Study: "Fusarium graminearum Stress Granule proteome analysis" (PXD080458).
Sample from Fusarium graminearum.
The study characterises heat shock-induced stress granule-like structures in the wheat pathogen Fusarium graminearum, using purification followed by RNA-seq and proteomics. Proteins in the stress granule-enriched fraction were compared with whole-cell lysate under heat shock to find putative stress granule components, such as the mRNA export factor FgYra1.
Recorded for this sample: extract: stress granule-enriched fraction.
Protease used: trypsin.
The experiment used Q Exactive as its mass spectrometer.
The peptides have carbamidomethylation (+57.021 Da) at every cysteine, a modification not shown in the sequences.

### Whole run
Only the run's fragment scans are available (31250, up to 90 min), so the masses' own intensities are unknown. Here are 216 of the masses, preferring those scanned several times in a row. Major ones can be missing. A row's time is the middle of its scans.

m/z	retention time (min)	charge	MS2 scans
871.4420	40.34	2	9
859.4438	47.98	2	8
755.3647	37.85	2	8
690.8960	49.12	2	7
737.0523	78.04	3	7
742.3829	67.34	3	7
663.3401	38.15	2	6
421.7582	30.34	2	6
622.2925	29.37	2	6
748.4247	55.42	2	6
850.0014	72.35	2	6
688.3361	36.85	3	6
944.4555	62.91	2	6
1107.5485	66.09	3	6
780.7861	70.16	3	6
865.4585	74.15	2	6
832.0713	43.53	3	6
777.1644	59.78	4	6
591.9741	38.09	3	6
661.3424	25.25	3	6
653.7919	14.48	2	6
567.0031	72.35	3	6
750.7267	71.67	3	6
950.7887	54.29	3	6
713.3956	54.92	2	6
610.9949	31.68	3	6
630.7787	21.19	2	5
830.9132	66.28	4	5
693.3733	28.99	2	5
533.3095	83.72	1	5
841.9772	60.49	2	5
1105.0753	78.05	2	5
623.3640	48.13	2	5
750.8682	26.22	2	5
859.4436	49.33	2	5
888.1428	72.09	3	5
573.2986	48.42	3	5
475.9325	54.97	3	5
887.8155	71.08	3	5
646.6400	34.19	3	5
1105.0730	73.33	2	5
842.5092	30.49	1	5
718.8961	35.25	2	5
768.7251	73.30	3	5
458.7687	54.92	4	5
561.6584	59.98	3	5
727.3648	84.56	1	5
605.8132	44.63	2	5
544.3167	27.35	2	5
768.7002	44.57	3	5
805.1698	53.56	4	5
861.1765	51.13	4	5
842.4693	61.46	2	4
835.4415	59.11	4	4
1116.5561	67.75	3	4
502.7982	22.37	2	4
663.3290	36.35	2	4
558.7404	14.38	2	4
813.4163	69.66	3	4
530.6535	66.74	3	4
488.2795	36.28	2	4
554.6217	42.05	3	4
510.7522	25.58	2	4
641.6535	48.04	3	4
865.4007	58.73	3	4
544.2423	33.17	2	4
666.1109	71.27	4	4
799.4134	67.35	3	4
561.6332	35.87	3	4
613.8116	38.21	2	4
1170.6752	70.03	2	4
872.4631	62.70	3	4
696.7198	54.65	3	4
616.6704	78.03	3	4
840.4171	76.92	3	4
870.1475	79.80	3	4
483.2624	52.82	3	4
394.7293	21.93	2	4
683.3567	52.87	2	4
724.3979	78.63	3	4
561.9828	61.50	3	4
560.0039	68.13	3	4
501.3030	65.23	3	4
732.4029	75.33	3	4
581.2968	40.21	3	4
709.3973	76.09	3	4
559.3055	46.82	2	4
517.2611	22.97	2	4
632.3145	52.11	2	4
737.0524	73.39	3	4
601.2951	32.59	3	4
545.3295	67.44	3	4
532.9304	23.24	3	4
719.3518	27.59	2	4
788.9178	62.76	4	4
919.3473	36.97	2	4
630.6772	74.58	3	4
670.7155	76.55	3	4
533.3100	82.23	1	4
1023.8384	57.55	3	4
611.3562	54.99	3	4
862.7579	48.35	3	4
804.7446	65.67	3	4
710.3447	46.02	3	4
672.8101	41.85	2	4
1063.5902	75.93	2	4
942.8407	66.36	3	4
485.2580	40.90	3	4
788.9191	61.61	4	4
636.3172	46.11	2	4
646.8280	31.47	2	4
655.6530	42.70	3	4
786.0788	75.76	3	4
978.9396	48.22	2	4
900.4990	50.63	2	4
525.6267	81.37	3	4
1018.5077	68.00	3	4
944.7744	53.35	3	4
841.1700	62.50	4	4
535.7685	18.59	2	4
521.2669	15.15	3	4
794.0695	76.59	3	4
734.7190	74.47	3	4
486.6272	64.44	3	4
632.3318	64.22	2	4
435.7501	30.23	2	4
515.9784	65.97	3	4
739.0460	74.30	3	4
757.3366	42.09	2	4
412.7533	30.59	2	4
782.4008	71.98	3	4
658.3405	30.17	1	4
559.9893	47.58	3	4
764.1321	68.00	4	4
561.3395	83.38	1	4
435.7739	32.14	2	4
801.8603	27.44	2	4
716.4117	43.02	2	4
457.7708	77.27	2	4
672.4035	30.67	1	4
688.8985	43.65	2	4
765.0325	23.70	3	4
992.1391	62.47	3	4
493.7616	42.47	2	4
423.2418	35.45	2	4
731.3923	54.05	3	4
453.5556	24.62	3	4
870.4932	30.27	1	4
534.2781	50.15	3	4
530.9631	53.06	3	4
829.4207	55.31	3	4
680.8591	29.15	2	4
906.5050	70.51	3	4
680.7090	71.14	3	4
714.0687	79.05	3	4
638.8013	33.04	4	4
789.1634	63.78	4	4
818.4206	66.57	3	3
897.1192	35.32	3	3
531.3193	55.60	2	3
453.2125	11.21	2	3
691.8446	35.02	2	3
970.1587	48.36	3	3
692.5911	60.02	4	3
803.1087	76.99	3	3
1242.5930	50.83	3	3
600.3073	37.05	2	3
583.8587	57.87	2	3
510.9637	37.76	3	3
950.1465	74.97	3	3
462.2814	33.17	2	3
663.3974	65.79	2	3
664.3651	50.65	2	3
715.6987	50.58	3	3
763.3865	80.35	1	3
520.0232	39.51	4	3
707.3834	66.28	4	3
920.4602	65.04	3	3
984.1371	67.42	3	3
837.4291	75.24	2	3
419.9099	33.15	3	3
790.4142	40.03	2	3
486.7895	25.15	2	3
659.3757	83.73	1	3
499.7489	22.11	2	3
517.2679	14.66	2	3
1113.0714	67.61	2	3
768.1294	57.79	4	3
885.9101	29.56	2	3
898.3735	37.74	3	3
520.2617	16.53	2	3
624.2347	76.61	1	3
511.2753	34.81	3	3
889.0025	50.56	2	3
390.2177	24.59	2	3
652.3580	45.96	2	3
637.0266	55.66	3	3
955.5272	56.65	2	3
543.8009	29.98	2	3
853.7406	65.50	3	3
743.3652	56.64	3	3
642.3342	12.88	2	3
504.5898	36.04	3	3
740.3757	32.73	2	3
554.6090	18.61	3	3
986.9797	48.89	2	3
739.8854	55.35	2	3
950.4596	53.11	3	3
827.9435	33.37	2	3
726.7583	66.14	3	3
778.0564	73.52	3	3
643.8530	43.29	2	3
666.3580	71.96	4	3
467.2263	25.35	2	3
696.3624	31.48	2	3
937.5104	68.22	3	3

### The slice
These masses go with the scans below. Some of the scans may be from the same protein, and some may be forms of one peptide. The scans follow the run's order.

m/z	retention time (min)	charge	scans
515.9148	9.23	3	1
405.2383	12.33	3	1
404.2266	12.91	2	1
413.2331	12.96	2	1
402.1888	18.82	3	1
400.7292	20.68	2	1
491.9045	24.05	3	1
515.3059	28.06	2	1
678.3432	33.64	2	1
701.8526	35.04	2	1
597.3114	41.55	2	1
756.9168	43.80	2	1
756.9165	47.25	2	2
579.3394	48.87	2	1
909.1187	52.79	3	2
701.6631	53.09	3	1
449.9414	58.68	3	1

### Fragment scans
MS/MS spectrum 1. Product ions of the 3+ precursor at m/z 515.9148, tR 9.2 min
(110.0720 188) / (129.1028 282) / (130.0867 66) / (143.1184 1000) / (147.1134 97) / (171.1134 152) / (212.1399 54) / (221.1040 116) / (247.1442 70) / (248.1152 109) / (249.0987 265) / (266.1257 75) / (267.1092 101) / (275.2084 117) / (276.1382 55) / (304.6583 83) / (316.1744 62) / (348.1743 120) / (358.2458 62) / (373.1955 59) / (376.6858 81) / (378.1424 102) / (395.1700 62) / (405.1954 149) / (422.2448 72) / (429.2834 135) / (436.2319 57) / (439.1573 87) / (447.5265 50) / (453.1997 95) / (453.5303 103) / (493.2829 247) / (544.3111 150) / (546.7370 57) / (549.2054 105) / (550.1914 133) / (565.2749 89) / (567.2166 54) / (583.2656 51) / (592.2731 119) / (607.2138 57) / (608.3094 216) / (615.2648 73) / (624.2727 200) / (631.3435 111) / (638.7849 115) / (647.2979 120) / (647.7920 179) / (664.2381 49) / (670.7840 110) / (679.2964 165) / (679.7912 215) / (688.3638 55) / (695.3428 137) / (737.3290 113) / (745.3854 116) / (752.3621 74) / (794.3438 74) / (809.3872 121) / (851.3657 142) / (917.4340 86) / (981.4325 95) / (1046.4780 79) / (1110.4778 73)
Candidate: unassigned

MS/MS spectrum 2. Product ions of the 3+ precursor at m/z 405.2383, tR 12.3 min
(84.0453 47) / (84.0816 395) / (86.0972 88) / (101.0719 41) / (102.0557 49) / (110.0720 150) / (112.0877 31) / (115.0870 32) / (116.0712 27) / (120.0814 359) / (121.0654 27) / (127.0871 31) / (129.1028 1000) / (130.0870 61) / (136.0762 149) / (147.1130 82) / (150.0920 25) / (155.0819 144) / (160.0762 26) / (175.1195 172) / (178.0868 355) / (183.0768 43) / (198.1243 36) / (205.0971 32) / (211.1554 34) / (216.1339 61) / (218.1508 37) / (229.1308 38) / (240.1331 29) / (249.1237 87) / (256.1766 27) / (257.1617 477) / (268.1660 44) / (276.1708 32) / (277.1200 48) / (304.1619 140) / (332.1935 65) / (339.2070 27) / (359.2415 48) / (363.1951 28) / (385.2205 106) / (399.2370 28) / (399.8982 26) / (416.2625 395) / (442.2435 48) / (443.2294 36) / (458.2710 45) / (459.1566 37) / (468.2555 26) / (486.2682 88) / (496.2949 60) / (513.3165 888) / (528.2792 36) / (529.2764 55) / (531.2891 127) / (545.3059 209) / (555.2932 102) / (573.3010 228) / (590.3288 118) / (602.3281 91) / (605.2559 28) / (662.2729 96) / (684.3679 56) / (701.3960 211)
Candidate: RVETSKPGLAR
Confidence: 0.99
Source protein: AB hydrolase-1 domain-containing protein (FUG_LOCUS425969, A0A2H3HEG9, Gibberella zeae)
Matched peaks: 84.0453 is E-H2O immonium | 84.0816 is K-NH3 immonium | 86.0972 is L/I immonium | 102.0557 is E immonium | 112.0877 is R-NH3 immonium | 175.1195 is y1 | 229.1308 is y2-NH3 | 256.1766 is b2 | 257.1617 is y5 2+ | 268.1660 is PGL internal | 359.2415 is y3 | 385.2205 is b3 | 399.2370 is prec-H2O 3+ | 416.2625 is y4 | 458.2710 is a4 | 468.2555 is b4-H2O | 486.2682 is b4 | 513.3165 is y5 | 545.3059 is a5 | 555.2932 is b5-H2O | 573.3010 is b5 | 684.3679 is b6-NH3 | 701.3960 is b6

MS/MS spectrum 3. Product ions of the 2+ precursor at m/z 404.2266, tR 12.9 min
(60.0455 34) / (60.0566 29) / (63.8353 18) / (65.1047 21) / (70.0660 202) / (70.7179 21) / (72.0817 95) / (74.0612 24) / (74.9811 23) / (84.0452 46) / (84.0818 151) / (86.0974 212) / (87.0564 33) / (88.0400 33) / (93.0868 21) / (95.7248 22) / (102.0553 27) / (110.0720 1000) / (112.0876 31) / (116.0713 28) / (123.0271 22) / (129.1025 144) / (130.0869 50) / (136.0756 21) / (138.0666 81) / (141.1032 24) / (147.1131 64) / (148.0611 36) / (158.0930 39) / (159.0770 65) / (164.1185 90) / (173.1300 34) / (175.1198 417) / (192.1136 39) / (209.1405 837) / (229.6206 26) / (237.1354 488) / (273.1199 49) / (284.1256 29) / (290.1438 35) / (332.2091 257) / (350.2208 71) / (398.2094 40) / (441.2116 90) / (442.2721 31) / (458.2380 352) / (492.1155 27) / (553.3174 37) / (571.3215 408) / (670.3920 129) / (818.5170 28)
Candidate: HVIPADR
Confidence: 0.99
Source protein: Rubrofusarin-specific efflux pump aurT (aurT, I1RF56, Gibberella zeae)
Matched peaks: 70.0660 is P immonium | 72.0817 is V immonium | 86.0974 is L/I immonium | 88.0400 is D immonium | 110.0720 is H immonium | 112.0876 is R-NH3 immonium | 158.0930 is y1-NH3 | 175.1198 is y1 | 209.1405 is a2 | 229.6206 is y4 2+ | 237.1354 is b2 | 273.1199 is y2-NH3 | 284.1256 is PAD internal | 290.1438 is y2 | 332.2091 is b3-H2O | 350.2208 is b3 | 441.2116 is y4-NH3 | 458.2380 is y4 | 553.3174 is y5-H2O | 571.3215 is y5 | 670.3920 is y6

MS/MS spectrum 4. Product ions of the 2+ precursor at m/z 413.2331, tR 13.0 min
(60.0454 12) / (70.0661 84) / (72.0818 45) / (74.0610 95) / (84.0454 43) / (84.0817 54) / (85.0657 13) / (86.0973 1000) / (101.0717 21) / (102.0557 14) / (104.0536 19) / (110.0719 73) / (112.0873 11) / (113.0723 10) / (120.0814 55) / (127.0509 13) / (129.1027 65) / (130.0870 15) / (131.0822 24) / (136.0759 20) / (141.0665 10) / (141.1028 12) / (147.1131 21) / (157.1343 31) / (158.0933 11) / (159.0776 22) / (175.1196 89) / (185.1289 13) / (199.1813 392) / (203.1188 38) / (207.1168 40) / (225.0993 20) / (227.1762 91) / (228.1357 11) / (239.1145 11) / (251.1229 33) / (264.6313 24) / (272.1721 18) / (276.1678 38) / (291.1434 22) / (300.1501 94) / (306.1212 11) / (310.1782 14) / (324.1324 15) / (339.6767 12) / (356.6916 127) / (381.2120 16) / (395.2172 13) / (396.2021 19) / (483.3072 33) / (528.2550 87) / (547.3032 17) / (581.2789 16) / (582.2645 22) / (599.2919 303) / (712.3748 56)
Candidate: LLADHTR
Confidence: 0.98
Source protein: AB hydrolase-1 domain-containing protein (FUG_LOCUS425969, A0A2H3HEG9, Gibberella zeae)
Matched peaks: 74.0610 is T immonium | 86.0973 is L/I immonium | 110.0719 is H immonium | 112.0873 is R-NH3 immonium | 157.1343 is LA-CO internal | 158.0933 is y1-NH3 | 175.1196 is y1 | 185.1289 is LA internal | 199.1813 is a2 | 227.1762 is b2 | 239.1145 is HT internal | 264.6313 is y4 2+ | 276.1678 is y2 | 291.1434 is y5-H2O 2+ | 300.1501 is y5 2+ | 324.1324 is ADH internal | 356.6916 is y6 2+ | 395.2172 is y3-H2O | 396.2021 is y3-NH3 | 528.2550 is y4 | 581.2789 is y5-H2O | 582.2645 is y5-NH3 | 599.2919 is y5 | 712.3748 is y6

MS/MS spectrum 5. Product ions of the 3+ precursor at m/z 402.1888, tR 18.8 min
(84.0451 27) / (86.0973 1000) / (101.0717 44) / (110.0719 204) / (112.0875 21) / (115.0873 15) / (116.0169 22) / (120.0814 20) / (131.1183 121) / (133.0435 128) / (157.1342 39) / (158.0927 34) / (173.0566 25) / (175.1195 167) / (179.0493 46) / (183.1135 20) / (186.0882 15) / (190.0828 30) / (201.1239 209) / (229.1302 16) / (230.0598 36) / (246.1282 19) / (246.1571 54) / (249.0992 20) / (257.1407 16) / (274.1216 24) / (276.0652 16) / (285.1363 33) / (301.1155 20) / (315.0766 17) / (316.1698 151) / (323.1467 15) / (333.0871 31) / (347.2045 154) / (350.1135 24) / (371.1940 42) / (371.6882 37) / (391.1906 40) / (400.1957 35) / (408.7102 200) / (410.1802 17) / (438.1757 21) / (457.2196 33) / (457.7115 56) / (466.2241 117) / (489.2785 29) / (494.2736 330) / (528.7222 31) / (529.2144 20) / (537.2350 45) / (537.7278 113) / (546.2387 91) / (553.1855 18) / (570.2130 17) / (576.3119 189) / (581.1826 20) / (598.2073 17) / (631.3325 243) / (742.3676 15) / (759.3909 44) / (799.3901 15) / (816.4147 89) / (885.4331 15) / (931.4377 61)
Candidate: no peptide assigned

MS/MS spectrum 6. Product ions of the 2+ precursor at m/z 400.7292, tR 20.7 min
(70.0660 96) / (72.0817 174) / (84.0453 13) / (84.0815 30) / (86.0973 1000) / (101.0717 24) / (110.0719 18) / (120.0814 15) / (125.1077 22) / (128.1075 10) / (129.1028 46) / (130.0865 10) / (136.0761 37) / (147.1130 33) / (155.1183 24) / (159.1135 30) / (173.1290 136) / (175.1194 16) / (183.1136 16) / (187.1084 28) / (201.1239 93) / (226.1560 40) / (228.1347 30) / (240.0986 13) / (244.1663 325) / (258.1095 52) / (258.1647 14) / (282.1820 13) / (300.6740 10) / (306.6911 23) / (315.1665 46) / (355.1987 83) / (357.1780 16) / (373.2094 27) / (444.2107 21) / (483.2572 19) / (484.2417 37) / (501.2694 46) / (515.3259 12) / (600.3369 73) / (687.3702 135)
Candidate: LSVQEPK
Confidence: 0.99
Source protein: Zn(2)-C6 fungal-type domain-containing protein (FUG_LOCUS323968, A0A4E9E3J1, Gibberella zeae)
Matched peaks: 70.0660 is P immonium | 72.0817 is V immonium | 84.0453 is E-H2O immonium | 84.0815 is K-NH3 immonium | 86.0973 is L/I immonium | 101.0717 is Q immonium | 129.1028 is y1-H2O | 130.0865 is y1-NH3 | 147.1130 is y1 | 159.1135 is SV-CO internal | 173.1290 is a2 | 183.1136 is b2-H2O | 187.1084 is SV internal | 201.1239 is b2 | 226.1560 is y2-H2O | 228.1347 is VQ internal | 240.0986 is QE-H2O internal | 244.1663 is y2 | 258.1095 is QE internal | 282.1820 is b3-H2O | 300.6740 is y5 2+ | 315.1665 is SVQ internal | 355.1987 is y3-H2O | 357.1780 is VQE internal | 373.2094 is y3 | 444.2107 is SVQE internal | 483.2572 is y4-H2O | 484.2417 is y4-NH3 | 501.2694 is y4 | 600.3369 is y5 | 687.3702 is y6

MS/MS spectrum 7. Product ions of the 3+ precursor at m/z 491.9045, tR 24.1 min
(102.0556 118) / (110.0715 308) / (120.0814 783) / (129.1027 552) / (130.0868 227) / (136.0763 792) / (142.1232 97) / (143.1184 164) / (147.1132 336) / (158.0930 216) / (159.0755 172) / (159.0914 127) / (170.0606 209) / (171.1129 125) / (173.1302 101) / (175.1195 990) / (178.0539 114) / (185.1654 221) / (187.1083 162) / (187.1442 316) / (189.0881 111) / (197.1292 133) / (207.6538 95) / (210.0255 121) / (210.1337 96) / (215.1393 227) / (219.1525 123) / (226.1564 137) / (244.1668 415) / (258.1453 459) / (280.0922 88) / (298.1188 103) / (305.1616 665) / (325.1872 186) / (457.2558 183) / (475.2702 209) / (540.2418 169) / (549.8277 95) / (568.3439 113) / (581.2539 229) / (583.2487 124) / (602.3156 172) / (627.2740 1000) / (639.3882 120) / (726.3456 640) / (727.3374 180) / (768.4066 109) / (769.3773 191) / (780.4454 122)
Candidate: no peptide assigned

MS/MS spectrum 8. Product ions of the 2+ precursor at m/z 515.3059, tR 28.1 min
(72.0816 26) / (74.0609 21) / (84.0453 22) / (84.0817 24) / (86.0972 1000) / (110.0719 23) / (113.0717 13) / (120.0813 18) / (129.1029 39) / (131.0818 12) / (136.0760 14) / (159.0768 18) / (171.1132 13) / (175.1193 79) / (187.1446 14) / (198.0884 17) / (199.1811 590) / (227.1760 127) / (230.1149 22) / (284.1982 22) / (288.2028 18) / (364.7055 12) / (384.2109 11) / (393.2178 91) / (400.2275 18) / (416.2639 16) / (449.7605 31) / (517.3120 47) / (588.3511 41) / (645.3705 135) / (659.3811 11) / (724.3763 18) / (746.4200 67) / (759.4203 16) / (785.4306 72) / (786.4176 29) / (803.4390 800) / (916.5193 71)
Candidate: IIGTGATQLR
Confidence: 0.99
Source protein: Rubrofusarin-specific efflux pump aurT (aurT, I1RF56, Gibberella zeae)
Matched peaks: 74.0609 is T immonium | 84.0453 is Q-NH3 immonium | 86.0972 is L/I immonium | 131.0818 is GT-CO internal | 159.0768 is GT internal | 171.1132 is IG internal | 175.1193 is y1 | 199.1811 is a2 | 227.1760 is b2 | 230.1149 is TQ internal | 284.1982 is b3 | 288.2028 is y2 | 364.7055 is y7-H2O 2+ | 393.2178 is y8-H2O 2+ | 416.2639 is y3 | 449.7605 is y9-H2O 2+ | 517.3120 is y4 | 588.3511 is y5 | 645.3705 is y6 | 746.4200 is y7 | 785.4306 is y8-H2O | 786.4176 is y8-NH3 | 803.4390 is y8 | 916.5193 is y9

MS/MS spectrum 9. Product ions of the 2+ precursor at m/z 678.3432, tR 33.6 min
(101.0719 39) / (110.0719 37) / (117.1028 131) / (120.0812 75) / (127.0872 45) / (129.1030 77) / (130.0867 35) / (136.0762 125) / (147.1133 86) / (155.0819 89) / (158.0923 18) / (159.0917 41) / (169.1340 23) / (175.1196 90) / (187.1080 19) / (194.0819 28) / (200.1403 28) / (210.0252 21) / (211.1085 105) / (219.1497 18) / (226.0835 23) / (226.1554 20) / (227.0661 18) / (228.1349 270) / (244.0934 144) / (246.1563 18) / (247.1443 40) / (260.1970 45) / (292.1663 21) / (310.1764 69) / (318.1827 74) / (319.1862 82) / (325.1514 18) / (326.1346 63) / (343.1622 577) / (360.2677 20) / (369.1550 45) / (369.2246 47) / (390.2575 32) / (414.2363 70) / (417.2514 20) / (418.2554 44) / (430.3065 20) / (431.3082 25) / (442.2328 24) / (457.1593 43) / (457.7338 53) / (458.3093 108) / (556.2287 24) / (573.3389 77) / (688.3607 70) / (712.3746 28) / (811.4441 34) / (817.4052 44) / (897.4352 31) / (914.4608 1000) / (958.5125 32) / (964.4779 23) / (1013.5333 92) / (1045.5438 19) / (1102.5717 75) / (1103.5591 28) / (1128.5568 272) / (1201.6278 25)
Candidate: VQDVPEDDVLAR
Confidence: 0.99
Source protein: Oxysterol-binding protein-like protein 1 (FUG_LOCUS244941, A0A2H3FHJ4, Gibberella zeae)
Matched peaks: 101.0719 is Q immonium | 158.0923 is y1-NH3 | 175.1196 is y1 | 200.1403 is a2 | 211.1085 is b2-NH3 | 228.1349 is b2 | 244.0934 is QD internal | 246.1563 is y2 | 325.1514 is b3-H2O | 326.1346 is b3-NH3 | 343.1622 is b3 | 414.2363 is a4 | 442.2328 is b4 | 457.1593 is PEDD internal | 457.7338 is y8 2+ | 458.3093 is y4 | 556.2287 is PEDDV internal | 573.3389 is y5 | 688.3607 is y6 | 817.4052 is y7 | 897.4352 is y8-NH3 | 914.4608 is y8 | 1013.5333 is y9 | 1128.5568 is y10

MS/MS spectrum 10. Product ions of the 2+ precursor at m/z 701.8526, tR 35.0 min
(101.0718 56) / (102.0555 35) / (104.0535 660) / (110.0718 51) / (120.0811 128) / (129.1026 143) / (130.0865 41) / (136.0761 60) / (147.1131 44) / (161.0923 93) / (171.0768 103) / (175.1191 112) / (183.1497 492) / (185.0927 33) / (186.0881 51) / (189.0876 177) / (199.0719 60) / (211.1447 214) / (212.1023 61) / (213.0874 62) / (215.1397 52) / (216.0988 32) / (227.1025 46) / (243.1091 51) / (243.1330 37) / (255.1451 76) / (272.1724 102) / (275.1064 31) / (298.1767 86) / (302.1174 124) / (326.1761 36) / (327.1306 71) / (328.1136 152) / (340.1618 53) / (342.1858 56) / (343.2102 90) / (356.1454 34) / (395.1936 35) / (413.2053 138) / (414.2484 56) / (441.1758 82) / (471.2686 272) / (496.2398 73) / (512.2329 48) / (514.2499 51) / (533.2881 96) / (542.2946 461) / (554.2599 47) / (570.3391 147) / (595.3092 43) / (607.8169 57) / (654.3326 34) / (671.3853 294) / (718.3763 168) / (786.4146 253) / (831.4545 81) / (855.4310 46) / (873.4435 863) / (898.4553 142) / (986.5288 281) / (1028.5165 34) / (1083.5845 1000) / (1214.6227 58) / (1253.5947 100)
Candidate: TSMPLSDTVGAAPR
Confidence: 0.99
Source protein: AB hydrolase-1 domain-containing protein (FUG_LOCUS425969, A0A2H3HEG9, Gibberella zeae)
Matched peaks: 104.0535 is M immonium | 161.0923 is a2 | 171.0768 is b2-H2O | 175.1191 is y1 | 183.1497 is PL-CO internal | 189.0876 is b2 | 211.1447 is PL internal | 255.1451 is y2-NH3 | 272.1724 is y2 | 298.1767 is PLS internal | 302.1174 is b3-H2O | 342.1858 is MPL internal | 343.2102 is y3 | 413.2053 is PLSD internal | 414.2484 is y4 | 471.2686 is y5 | 514.2499 is PLSDT internal | 533.2881 is y11-H2O 2+ | 542.2946 is y11 2+ | 570.3391 is y6 | 607.8169 is y12 2+ | 671.3853 is y7 | 786.4146 is y8 | 855.4310 is y9-H2O | 873.4435 is y9 | 986.5288 is y10 | 1083.5845 is y11 | 1214.6227 is y12

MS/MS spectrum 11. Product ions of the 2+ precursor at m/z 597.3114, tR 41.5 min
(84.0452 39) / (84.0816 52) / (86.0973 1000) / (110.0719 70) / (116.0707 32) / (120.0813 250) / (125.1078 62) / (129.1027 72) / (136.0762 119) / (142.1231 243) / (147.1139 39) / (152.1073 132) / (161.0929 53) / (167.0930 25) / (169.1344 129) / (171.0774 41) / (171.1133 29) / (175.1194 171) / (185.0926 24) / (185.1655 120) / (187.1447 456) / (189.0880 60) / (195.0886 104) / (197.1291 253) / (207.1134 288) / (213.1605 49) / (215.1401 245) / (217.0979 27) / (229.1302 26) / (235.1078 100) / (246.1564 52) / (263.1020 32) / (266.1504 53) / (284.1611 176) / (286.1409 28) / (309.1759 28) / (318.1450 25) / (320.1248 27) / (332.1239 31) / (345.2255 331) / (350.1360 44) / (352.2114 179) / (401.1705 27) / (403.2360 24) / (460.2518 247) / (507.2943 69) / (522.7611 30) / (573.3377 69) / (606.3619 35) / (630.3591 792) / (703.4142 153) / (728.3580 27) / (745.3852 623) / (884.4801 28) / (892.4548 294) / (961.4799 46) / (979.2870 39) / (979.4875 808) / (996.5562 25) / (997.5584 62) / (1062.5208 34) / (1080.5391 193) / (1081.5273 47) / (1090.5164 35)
Candidate: LTSFDGIDVAR
Confidence: 0.99
Source protein: Rubrofusarin-specific efflux pump aurT (aurT, I1RF56, Gibberella zeae)
Matched peaks: 86.0973 is L/I immonium | 120.0813 is F immonium | 161.0929 is TS-CO internal | 171.0774 is TS-H2O internal | 171.1133 is GI internal | 175.1194 is y1 | 187.1447 is a2 | 189.0880 is TS internal | 197.1291 is b2-H2O | 207.1134 is SF-CO internal | 215.1401 is b2 | 217.0979 is SF-H2O internal | 229.1302 is y2-NH3 | 235.1078 is SF internal | 246.1564 is y2 | 263.1020 is FD internal | 284.1611 is b3-H2O | 286.1409 is DGI internal | 320.1248 is FDG internal | 332.1239 is SFD-H2O internal | 345.2255 is y3 | 350.1360 is SFD internal | 401.1705 is DGID internal | 460.2518 is y4 | 573.3377 is y5 | 630.3591 is y6 | 728.3580 is y7-NH3 | 745.3852 is y7 | 892.4548 is y8 | 961.4799 is y9-H2O | 979.4875 is y9 | 1062.5208 is y10-H2O | 1080.5391 is y10

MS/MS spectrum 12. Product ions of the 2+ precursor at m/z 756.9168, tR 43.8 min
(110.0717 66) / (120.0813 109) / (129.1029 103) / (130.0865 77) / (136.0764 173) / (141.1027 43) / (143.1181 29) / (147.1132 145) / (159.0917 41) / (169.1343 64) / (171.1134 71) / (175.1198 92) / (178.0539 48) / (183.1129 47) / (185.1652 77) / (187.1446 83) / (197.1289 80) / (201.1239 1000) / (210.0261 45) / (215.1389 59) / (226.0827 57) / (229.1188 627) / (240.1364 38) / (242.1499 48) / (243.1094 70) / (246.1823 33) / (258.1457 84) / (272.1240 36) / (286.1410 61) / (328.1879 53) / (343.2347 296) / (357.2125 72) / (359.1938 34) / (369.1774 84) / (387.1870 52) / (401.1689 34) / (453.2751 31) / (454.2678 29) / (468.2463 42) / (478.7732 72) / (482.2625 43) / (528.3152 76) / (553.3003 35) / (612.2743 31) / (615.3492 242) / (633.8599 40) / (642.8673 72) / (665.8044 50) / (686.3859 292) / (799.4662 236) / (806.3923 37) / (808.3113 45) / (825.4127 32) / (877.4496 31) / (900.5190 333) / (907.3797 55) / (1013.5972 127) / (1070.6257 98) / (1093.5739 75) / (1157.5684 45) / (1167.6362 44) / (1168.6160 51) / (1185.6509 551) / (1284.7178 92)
Candidate: DIVDGLTLASGQPVK
Confidence: 0.99
Source protein: Zn(2)-C6 fungal-type domain-containing protein (FUG_LOCUS323968, A0A4E9E3J1, Gibberella zeae)
Matched peaks: 129.1029 is y1-H2O | 130.0865 is y1-NH3 | 143.1181 is GL-CO internal | 147.1132 is y1 | 169.1343 is PV-CO internal | 171.1134 is GL internal | 187.1446 is LT-CO internal | 197.1289 is PV internal | 201.1239 is a2 | 215.1389 is LT internal | 229.1188 is b2 | 246.1823 is y2 | 272.1240 is VDG internal | 286.1410 is DGL internal | 328.1879 is b3 | 343.2347 is y3 | 387.1870 is DGLT internal | 454.2678 is y4-NH3 | 528.3152 is y5 | 615.3492 is y6 | 633.8599 is y13-H2O 2+ | 642.8673 is y13 2+ | 686.3859 is y7 | 799.4662 is y8 | 900.5190 is y9 | 1013.5972 is y10 | 1070.6257 is y11 | 1167.6362 is y12-H2O | 1168.6160 is y12-NH3 | 1185.6509 is y12 | 1284.7178 is y13

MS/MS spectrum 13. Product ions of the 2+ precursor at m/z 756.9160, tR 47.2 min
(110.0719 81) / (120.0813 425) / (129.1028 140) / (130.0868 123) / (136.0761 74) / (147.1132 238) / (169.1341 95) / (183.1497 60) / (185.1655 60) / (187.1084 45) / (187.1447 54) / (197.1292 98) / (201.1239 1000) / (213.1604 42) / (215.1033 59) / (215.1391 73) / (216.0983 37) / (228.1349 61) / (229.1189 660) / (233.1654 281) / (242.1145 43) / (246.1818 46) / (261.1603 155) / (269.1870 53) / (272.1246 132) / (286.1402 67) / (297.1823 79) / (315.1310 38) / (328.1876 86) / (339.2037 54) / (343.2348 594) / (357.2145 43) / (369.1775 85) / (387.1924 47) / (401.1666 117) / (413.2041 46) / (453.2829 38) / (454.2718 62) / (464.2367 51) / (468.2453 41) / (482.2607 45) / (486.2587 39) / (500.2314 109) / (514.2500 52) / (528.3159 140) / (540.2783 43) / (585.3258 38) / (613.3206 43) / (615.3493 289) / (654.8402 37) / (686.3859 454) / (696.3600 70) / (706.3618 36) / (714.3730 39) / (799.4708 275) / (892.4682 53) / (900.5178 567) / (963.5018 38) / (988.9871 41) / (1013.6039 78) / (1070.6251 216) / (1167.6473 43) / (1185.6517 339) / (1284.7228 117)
The same precursor as scan 12, but 3 min later. Shared peaks include scan 12's y6, y7, y8, y9, y10, y11, y12 and y13.
Candidate: DIVDGLTLASGQPVK
Confidence: 0.99
Source protein: Zn(2)-C6 fungal-type domain-containing protein (FUG_LOCUS323968, A0A4E9E3J1, Gibberella zeae)
Matched peaks: 129.1028 is y1-H2O | 130.0868 is y1-NH3 | 147.1132 is y1 | 169.1341 is PV-CO internal | 185.1655 is IV-CO internal | 187.1084 is VD-CO internal | 187.1447 is LT-CO internal | 197.1292 is PV internal | 201.1239 is a2 | 213.1604 is IV internal | 215.1033 is VD internal | 215.1391 is LT internal | 216.0983 is ASG internal | 229.1189 is b2 | 246.1818 is y2 | 272.1246 is VDG internal | 286.1402 is DGL internal | 328.1876 is b3 | 343.2348 is y3 | 453.2829 is y4-H2O | 454.2718 is y4-NH3 | 528.3159 is y5 | 585.3258 is a6 | 613.3206 is b6 | 615.3493 is y6 | 686.3859 is y7 | 696.3600 is b7-H2O | 714.3730 is b7 | 799.4708 is y8 | 900.5178 is y9 | 1013.6039 is y10 | 1070.6251 is y11 | 1167.6473 is y12-H2O | 1185.6517 is y12 | 1284.7228 is y13

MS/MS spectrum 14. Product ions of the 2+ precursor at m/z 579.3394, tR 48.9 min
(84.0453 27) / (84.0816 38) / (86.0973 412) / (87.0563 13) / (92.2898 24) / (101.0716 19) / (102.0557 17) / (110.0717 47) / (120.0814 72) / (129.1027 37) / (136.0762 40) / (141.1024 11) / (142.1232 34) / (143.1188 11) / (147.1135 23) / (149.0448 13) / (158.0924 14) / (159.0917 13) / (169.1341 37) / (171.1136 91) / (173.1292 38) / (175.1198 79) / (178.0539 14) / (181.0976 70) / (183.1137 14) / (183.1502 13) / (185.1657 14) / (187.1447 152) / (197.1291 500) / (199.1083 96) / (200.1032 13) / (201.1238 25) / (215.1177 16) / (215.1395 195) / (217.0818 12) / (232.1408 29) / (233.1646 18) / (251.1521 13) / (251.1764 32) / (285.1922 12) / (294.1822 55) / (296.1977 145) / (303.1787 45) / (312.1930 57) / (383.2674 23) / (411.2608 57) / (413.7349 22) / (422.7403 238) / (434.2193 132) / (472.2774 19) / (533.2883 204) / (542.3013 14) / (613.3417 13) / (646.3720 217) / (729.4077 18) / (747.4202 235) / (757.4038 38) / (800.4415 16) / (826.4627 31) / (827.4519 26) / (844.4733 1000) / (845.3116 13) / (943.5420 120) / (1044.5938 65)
Candidate: ITVPTLVMAGR
Confidence: 0.99
Source protein: AB hydrolase-1 domain-containing protein (FUG_LOCUS425969, A0A2H3HEG9, Gibberella zeae)
Matched peaks: 86.0973 is L/I immonium | 158.0924 is y1-NH3 | 171.1136 is PT-CO internal | 173.1292 is TV-CO internal | 175.1198 is y1 | 181.0976 is PT-H2O internal | 183.1137 is TV-H2O internal | 187.1447 is a2 | 197.1291 is b2-H2O | 199.1083 is PT internal | 201.1238 is TV internal | 215.1177 is y2-NH3 | 215.1395 is b2 | 232.1408 is y2 | 294.1822 is PTL-H2O internal | 296.1977 is b3-H2O | 303.1787 is y3 | 312.1930 is PTL internal | 383.2674 is a4 | 411.2608 is b4 | 413.7349 is y8-H2O 2+ | 422.7403 is y8 2+ | 434.2193 is y4 | 472.2774 is y9 2+ | 533.2883 is y5 | 542.3013 is PTLVM internal | 613.3417 is PTLVMA internal | 646.3720 is y6 | 729.4077 is y7-H2O | 747.4202 is y7 | 826.4627 is y8-H2O | 827.4519 is y8-NH3 | 844.4733 is y8 | 943.5420 is y9 | 1044.5938 is y10

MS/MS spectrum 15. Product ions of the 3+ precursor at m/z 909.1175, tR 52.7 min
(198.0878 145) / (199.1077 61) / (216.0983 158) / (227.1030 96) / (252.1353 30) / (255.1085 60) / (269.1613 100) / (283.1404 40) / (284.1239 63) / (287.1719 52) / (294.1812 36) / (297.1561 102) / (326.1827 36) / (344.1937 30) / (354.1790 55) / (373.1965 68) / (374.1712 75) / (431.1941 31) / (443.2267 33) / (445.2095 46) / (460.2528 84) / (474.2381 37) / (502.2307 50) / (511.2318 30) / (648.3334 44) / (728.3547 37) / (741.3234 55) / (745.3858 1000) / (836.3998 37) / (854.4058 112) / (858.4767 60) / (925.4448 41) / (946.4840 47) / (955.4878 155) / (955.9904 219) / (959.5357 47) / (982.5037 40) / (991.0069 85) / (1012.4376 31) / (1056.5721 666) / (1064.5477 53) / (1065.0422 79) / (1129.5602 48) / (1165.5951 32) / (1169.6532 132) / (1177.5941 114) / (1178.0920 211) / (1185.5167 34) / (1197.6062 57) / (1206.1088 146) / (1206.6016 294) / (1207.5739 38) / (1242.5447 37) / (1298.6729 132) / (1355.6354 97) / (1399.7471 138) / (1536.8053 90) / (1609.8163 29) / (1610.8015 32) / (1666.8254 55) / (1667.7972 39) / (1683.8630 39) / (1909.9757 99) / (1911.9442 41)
Candidate: GASVGPEFAPEFHTELPTIPSTPSTR
Confidence: 0.99
Source protein: Zn(2)-C6 fungal-type domain-containing protein (FUG_LOCUS323968, A0A4E9E3J1, Gibberella zeae)
Matched peaks: 198.0878 is b3-H2O | 199.1077 is PT internal | 216.0983 is b3 | 227.1030 is PE internal | 284.1239 is GPE internal | 297.1561 is b4-H2O | 354.1790 is b5-H2O | 373.1965 is y7 2+ | 374.1712 is PEF internal | 431.1941 is GPEF internal | 443.2267 is y4-NH3 | 445.2095 is PEFA internal | 460.2528 is y4 | 511.2318 is PEFH internal | 648.3334 is y6 | 728.3547 is y7-NH3 | 741.3234 is PEFHTE internal | 745.3858 is y7 | 858.4767 is y8 | 925.4448 is b18-H2O 2+ | 946.4840 is y17-H2O 2+ | 955.4878 is y17 2+ | 955.9904 is y17 2+ isotope | 982.5037 is y18-NH3 2+ | 1056.5721 is y10 | 1064.5477 is y19 2+ | 1065.0422 is y19 2+ isotope | 1169.6532 is y11 | 1177.5941 is y21 2+ | 1178.0920 is y21 2+ isotope | 1206.1088 is y22 2+ | 1206.6016 is y22 2+ isotope | 1399.7471 is y13 | 1536.8053 is y14 | 1683.8630 is y15 | 1909.9757 is y17

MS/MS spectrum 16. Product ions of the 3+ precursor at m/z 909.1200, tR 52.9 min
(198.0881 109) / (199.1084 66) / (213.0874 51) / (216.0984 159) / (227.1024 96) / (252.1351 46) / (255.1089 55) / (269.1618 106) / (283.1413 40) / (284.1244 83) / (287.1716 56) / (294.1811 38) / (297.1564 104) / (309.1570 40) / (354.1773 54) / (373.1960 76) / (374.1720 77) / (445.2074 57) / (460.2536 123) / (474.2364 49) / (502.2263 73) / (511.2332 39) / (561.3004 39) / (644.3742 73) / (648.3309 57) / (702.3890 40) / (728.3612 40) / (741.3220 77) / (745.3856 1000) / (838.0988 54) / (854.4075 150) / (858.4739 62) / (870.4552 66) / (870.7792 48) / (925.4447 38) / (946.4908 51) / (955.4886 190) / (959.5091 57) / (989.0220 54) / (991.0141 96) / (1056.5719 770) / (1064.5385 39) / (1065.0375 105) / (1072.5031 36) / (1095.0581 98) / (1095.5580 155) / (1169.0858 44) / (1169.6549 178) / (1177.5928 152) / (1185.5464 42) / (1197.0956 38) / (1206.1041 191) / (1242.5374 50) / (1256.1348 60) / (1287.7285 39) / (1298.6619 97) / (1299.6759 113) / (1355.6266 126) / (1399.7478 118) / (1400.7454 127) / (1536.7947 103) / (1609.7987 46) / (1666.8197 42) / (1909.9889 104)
Same precursor as scan 15 and at about the same time. Shared peaks include scan 15's y11, y13, y14, y17, y17 2+, y19 2+, y21 2+ and y22 2+.
Candidate: GASVGPEFAPEFHTELPTIPSTPSTR
Confidence: 0.99
Source protein: Zn(2)-C6 fungal-type domain-containing protein (FUG_LOCUS323968, A0A4E9E3J1, Gibberella zeae)
Matched peaks: 198.0881 is b3-H2O | 199.1084 is PT internal | 216.0984 is b3 | 227.1024 is PE internal | 284.1244 is GPE internal | 297.1564 is b4-H2O | 354.1773 is b5-H2O | 373.1960 is y7 2+ | 374.1720 is PEF internal | 445.2074 is PEFA internal | 460.2536 is y4 | 511.2332 is PEFH internal | 561.3004 is y5 | 648.3309 is y6 | 728.3612 is y7-NH3 | 741.3220 is PEFHTE internal | 745.3856 is y7 | 858.4739 is y8 | 925.4447 is b18-H2O 2+ | 946.4908 is y17-H2O 2+ | 955.4886 is y17 2+ | 959.5091 is y9 | 991.0141 is y18 2+ | 1056.5719 is y10 | 1064.5385 is y19 2+ | 1169.0858 is y21-NH3 2+ | 1169.6549 is y11 | 1177.5928 is y21 2+ | 1197.0956 is y22-H2O 2+ | 1206.1041 is y22 2+ | 1399.7478 is y13 | 1400.7454 is y13 isotope | 1536.7947 is y14 | 1909.9889 is y17

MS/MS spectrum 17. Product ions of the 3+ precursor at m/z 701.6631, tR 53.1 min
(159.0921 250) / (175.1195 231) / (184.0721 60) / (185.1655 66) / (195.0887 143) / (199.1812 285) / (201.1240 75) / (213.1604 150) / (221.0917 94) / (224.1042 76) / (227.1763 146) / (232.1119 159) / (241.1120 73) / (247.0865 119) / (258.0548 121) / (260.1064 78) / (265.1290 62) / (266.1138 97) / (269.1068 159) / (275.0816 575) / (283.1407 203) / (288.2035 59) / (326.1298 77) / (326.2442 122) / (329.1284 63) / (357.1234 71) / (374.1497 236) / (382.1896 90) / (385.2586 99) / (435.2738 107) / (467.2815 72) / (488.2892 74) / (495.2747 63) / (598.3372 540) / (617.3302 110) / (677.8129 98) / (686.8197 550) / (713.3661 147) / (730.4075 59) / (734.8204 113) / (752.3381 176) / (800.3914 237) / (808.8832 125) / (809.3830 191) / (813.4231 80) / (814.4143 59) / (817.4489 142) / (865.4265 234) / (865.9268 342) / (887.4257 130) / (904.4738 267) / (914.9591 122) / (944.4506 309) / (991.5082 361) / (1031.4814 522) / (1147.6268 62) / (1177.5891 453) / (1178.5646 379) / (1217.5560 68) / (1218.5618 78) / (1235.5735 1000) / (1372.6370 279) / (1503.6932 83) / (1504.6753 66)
Candidate: NCVLLMHGFSGSSDYFIR
Confidence: 0.99
Source protein: AB hydrolase-1 domain-containing protein (FUG_LOCUS425969, A0A2H3HEG9, Gibberella zeae)
Matched peaks: 175.1195 is y1 | 185.1655 is VL-CO internal | 195.0887 is HG internal | 199.1812 is LL-CO internal | 213.1604 is VL internal | 227.1763 is LL internal | 232.1119 is CV-CO internal | 241.1120 is MH-CO internal | 247.0865 is a2 | 258.0548 is b2-NH3 | 260.1064 is CV internal | 269.1068 is MH internal | 275.0816 is b2 | 288.2035 is y2 | 326.1298 is MHG internal | 326.2442 is VLL internal | 357.1234 is b3-NH3 | 374.1497 is b3 | 382.1896 is LMH internal | 435.2738 is y3 | 495.2747 is LLMH internal | 598.3372 is y4 | 677.8129 is y12-H2O 2+ | 686.8197 is y12 2+ | 713.3661 is y5 | 752.3381 is y13 2+ | 800.3914 is y6 | 808.8832 is y14 2+ | 809.3830 is y14 2+ isotope | 865.4265 is y15 2+ | 865.9268 is y15 2+ isotope | 887.4257 is y7 | 914.9591 is y16 2+ | 944.4506 is y8 | 1031.4814 is y9 | 1178.5646 is y10 | 1217.5560 is y11-H2O | 1218.5618 is y11-H2O isotope | 1235.5735 is y11 | 1372.6370 is y12

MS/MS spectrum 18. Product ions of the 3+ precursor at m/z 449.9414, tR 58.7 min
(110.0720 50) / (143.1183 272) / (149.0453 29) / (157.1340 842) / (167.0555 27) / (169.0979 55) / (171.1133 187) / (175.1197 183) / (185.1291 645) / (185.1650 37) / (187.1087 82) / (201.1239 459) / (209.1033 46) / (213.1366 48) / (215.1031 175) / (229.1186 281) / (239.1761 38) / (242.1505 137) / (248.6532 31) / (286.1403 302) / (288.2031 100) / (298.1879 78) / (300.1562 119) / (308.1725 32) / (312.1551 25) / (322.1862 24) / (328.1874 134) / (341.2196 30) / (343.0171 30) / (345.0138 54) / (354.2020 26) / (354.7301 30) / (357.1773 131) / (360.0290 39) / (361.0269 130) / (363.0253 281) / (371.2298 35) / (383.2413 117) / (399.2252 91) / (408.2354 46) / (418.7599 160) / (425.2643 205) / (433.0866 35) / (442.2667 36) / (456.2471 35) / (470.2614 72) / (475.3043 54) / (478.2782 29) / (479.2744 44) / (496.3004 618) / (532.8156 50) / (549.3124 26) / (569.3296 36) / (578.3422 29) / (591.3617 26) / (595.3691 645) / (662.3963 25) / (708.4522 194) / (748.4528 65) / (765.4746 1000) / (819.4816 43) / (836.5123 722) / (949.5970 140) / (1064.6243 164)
Candidate: LAVDLAGLVAHIR
Confidence: 0.99
Source protein: AB hydrolase-1 domain-containing protein (FUG_LOCUS425969, A0A2H3HEG9, Gibberella zeae)
Matched peaks: 110.0720 is H immonium | 143.1183 is AV-CO internal | 157.1340 is a2 | 171.1133 is AV internal | 175.1197 is y1 | 185.1291 is b2 | 187.1087 is VD-CO internal | 201.1239 is DL-CO internal | 209.1033 is AH internal | 213.1366 is y3 2+ | 215.1031 is VD internal | 229.1186 is DL internal | 242.1505 is LAG internal | 248.6532 is y4 2+ | 286.1403 is AVD internal | 288.2031 is y2 | 298.1879 is y5 2+ | 300.1562 is DLA internal | 308.1725 is VAH internal | 322.1862 is AHI internal | 328.1874 is VDL internal | 341.2196 is AGLV internal | 354.7301 is y6 2+ | 357.1773 is DLAG internal | 371.2298 is a4 | 383.2413 is y7 2+ | 399.2252 is b4 | 408.2354 is y3-NH3 | 418.7599 is y8 2+ | 425.2643 is y3 | 475.3043 is y9 2+ | 479.2744 is y4-NH3 | 496.3004 is y4 | 532.8156 is y10 2+ | 578.3422 is y5-NH3 | 595.3691 is y5 | 708.4522 is y6 | 748.4528 is y7-NH3 | 765.4746 is y7 | 819.4816 is y8-NH3 | 836.5123 is y8 | 949.5970 is y9 | 1064.6243 is y10

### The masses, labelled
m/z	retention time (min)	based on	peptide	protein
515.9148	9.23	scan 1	no label	-
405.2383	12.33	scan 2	RVETSKPGLAR	AB hydrolase-1 domain-containing protein (A0A2H3HEG9)
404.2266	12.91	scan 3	HVIPADR	aurT
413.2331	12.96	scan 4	LLADHTR	AB hydrolase-1 domain-containing protein (A0A2H3HEG9)
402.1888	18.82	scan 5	no label	-
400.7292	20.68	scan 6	LSVQEPK	Zn(2)-C6 fungal-type domain-containing protein (A0A4E9E3J1)
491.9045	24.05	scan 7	no label	-
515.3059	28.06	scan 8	IIGTGATQLR	aurT
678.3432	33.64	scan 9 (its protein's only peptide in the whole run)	VQDVPEDDVLAR	Oxysterol-binding protein-like protein 1 (A0A2H3FHJ4) (rests on one peptide)
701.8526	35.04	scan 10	TSMPLSDTVGAAPR	AB hydrolase-1 domain-containing protein (A0A2H3HEG9)
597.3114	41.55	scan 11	LTSFDGIDVAR	aurT
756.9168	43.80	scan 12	DIVDGLTLASGQPVK	Zn(2)-C6 fungal-type domain-containing protein (A0A4E9E3J1)
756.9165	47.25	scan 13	DIVDGLTLASGQPVK	Zn(2)-C6 fungal-type domain-containing protein (A0A4E9E3J1)
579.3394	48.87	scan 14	ITVPTLVMAGR	AB hydrolase-1 domain-containing protein (A0A2H3HEG9)
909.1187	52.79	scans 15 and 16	GASVGPEFAPEFHTELPTIPSTPSTR	Zn(2)-C6 fungal-type domain-containing protein (A0A4E9E3J1)
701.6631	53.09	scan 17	NCVLLMHGFSGSSDYFIR	AB hydrolase-1 domain-containing protein (A0A2H3HEG9)
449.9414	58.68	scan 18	LAVDLAGLVAHIR	AB hydrolase-1 domain-containing protein (A0A2H3HEG9)

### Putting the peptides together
- Scans 2, 4, 10, 14, 17 and 18: 6 peptides of AB hydrolase-1 domain-containing protein (FUG_LOCUS425969, A0A2H3HEG9, Gibberella zeae). These scans cover residues 18-49, 83-95, 224-230, 240-250 and 266-276 of its 309 residues.
- Scans 3, 8 and 11: 3 peptides of Rubrofusarin-specific efflux pump aurT (aurT, I1RF56, Gibberella zeae). These scans cover residues 472-499 of its 544 residues.
- Scans 6, 12, 13, 15 and 16: 3 peptides of Zn(2)-C6 fungal-type domain-containing protein (FUG_LOCUS323968, A0A4E9E3J1, Gibberella zeae). These scans cover residues 1302-1327, 1349-1355 and 1535-1549 of its 1553 residues.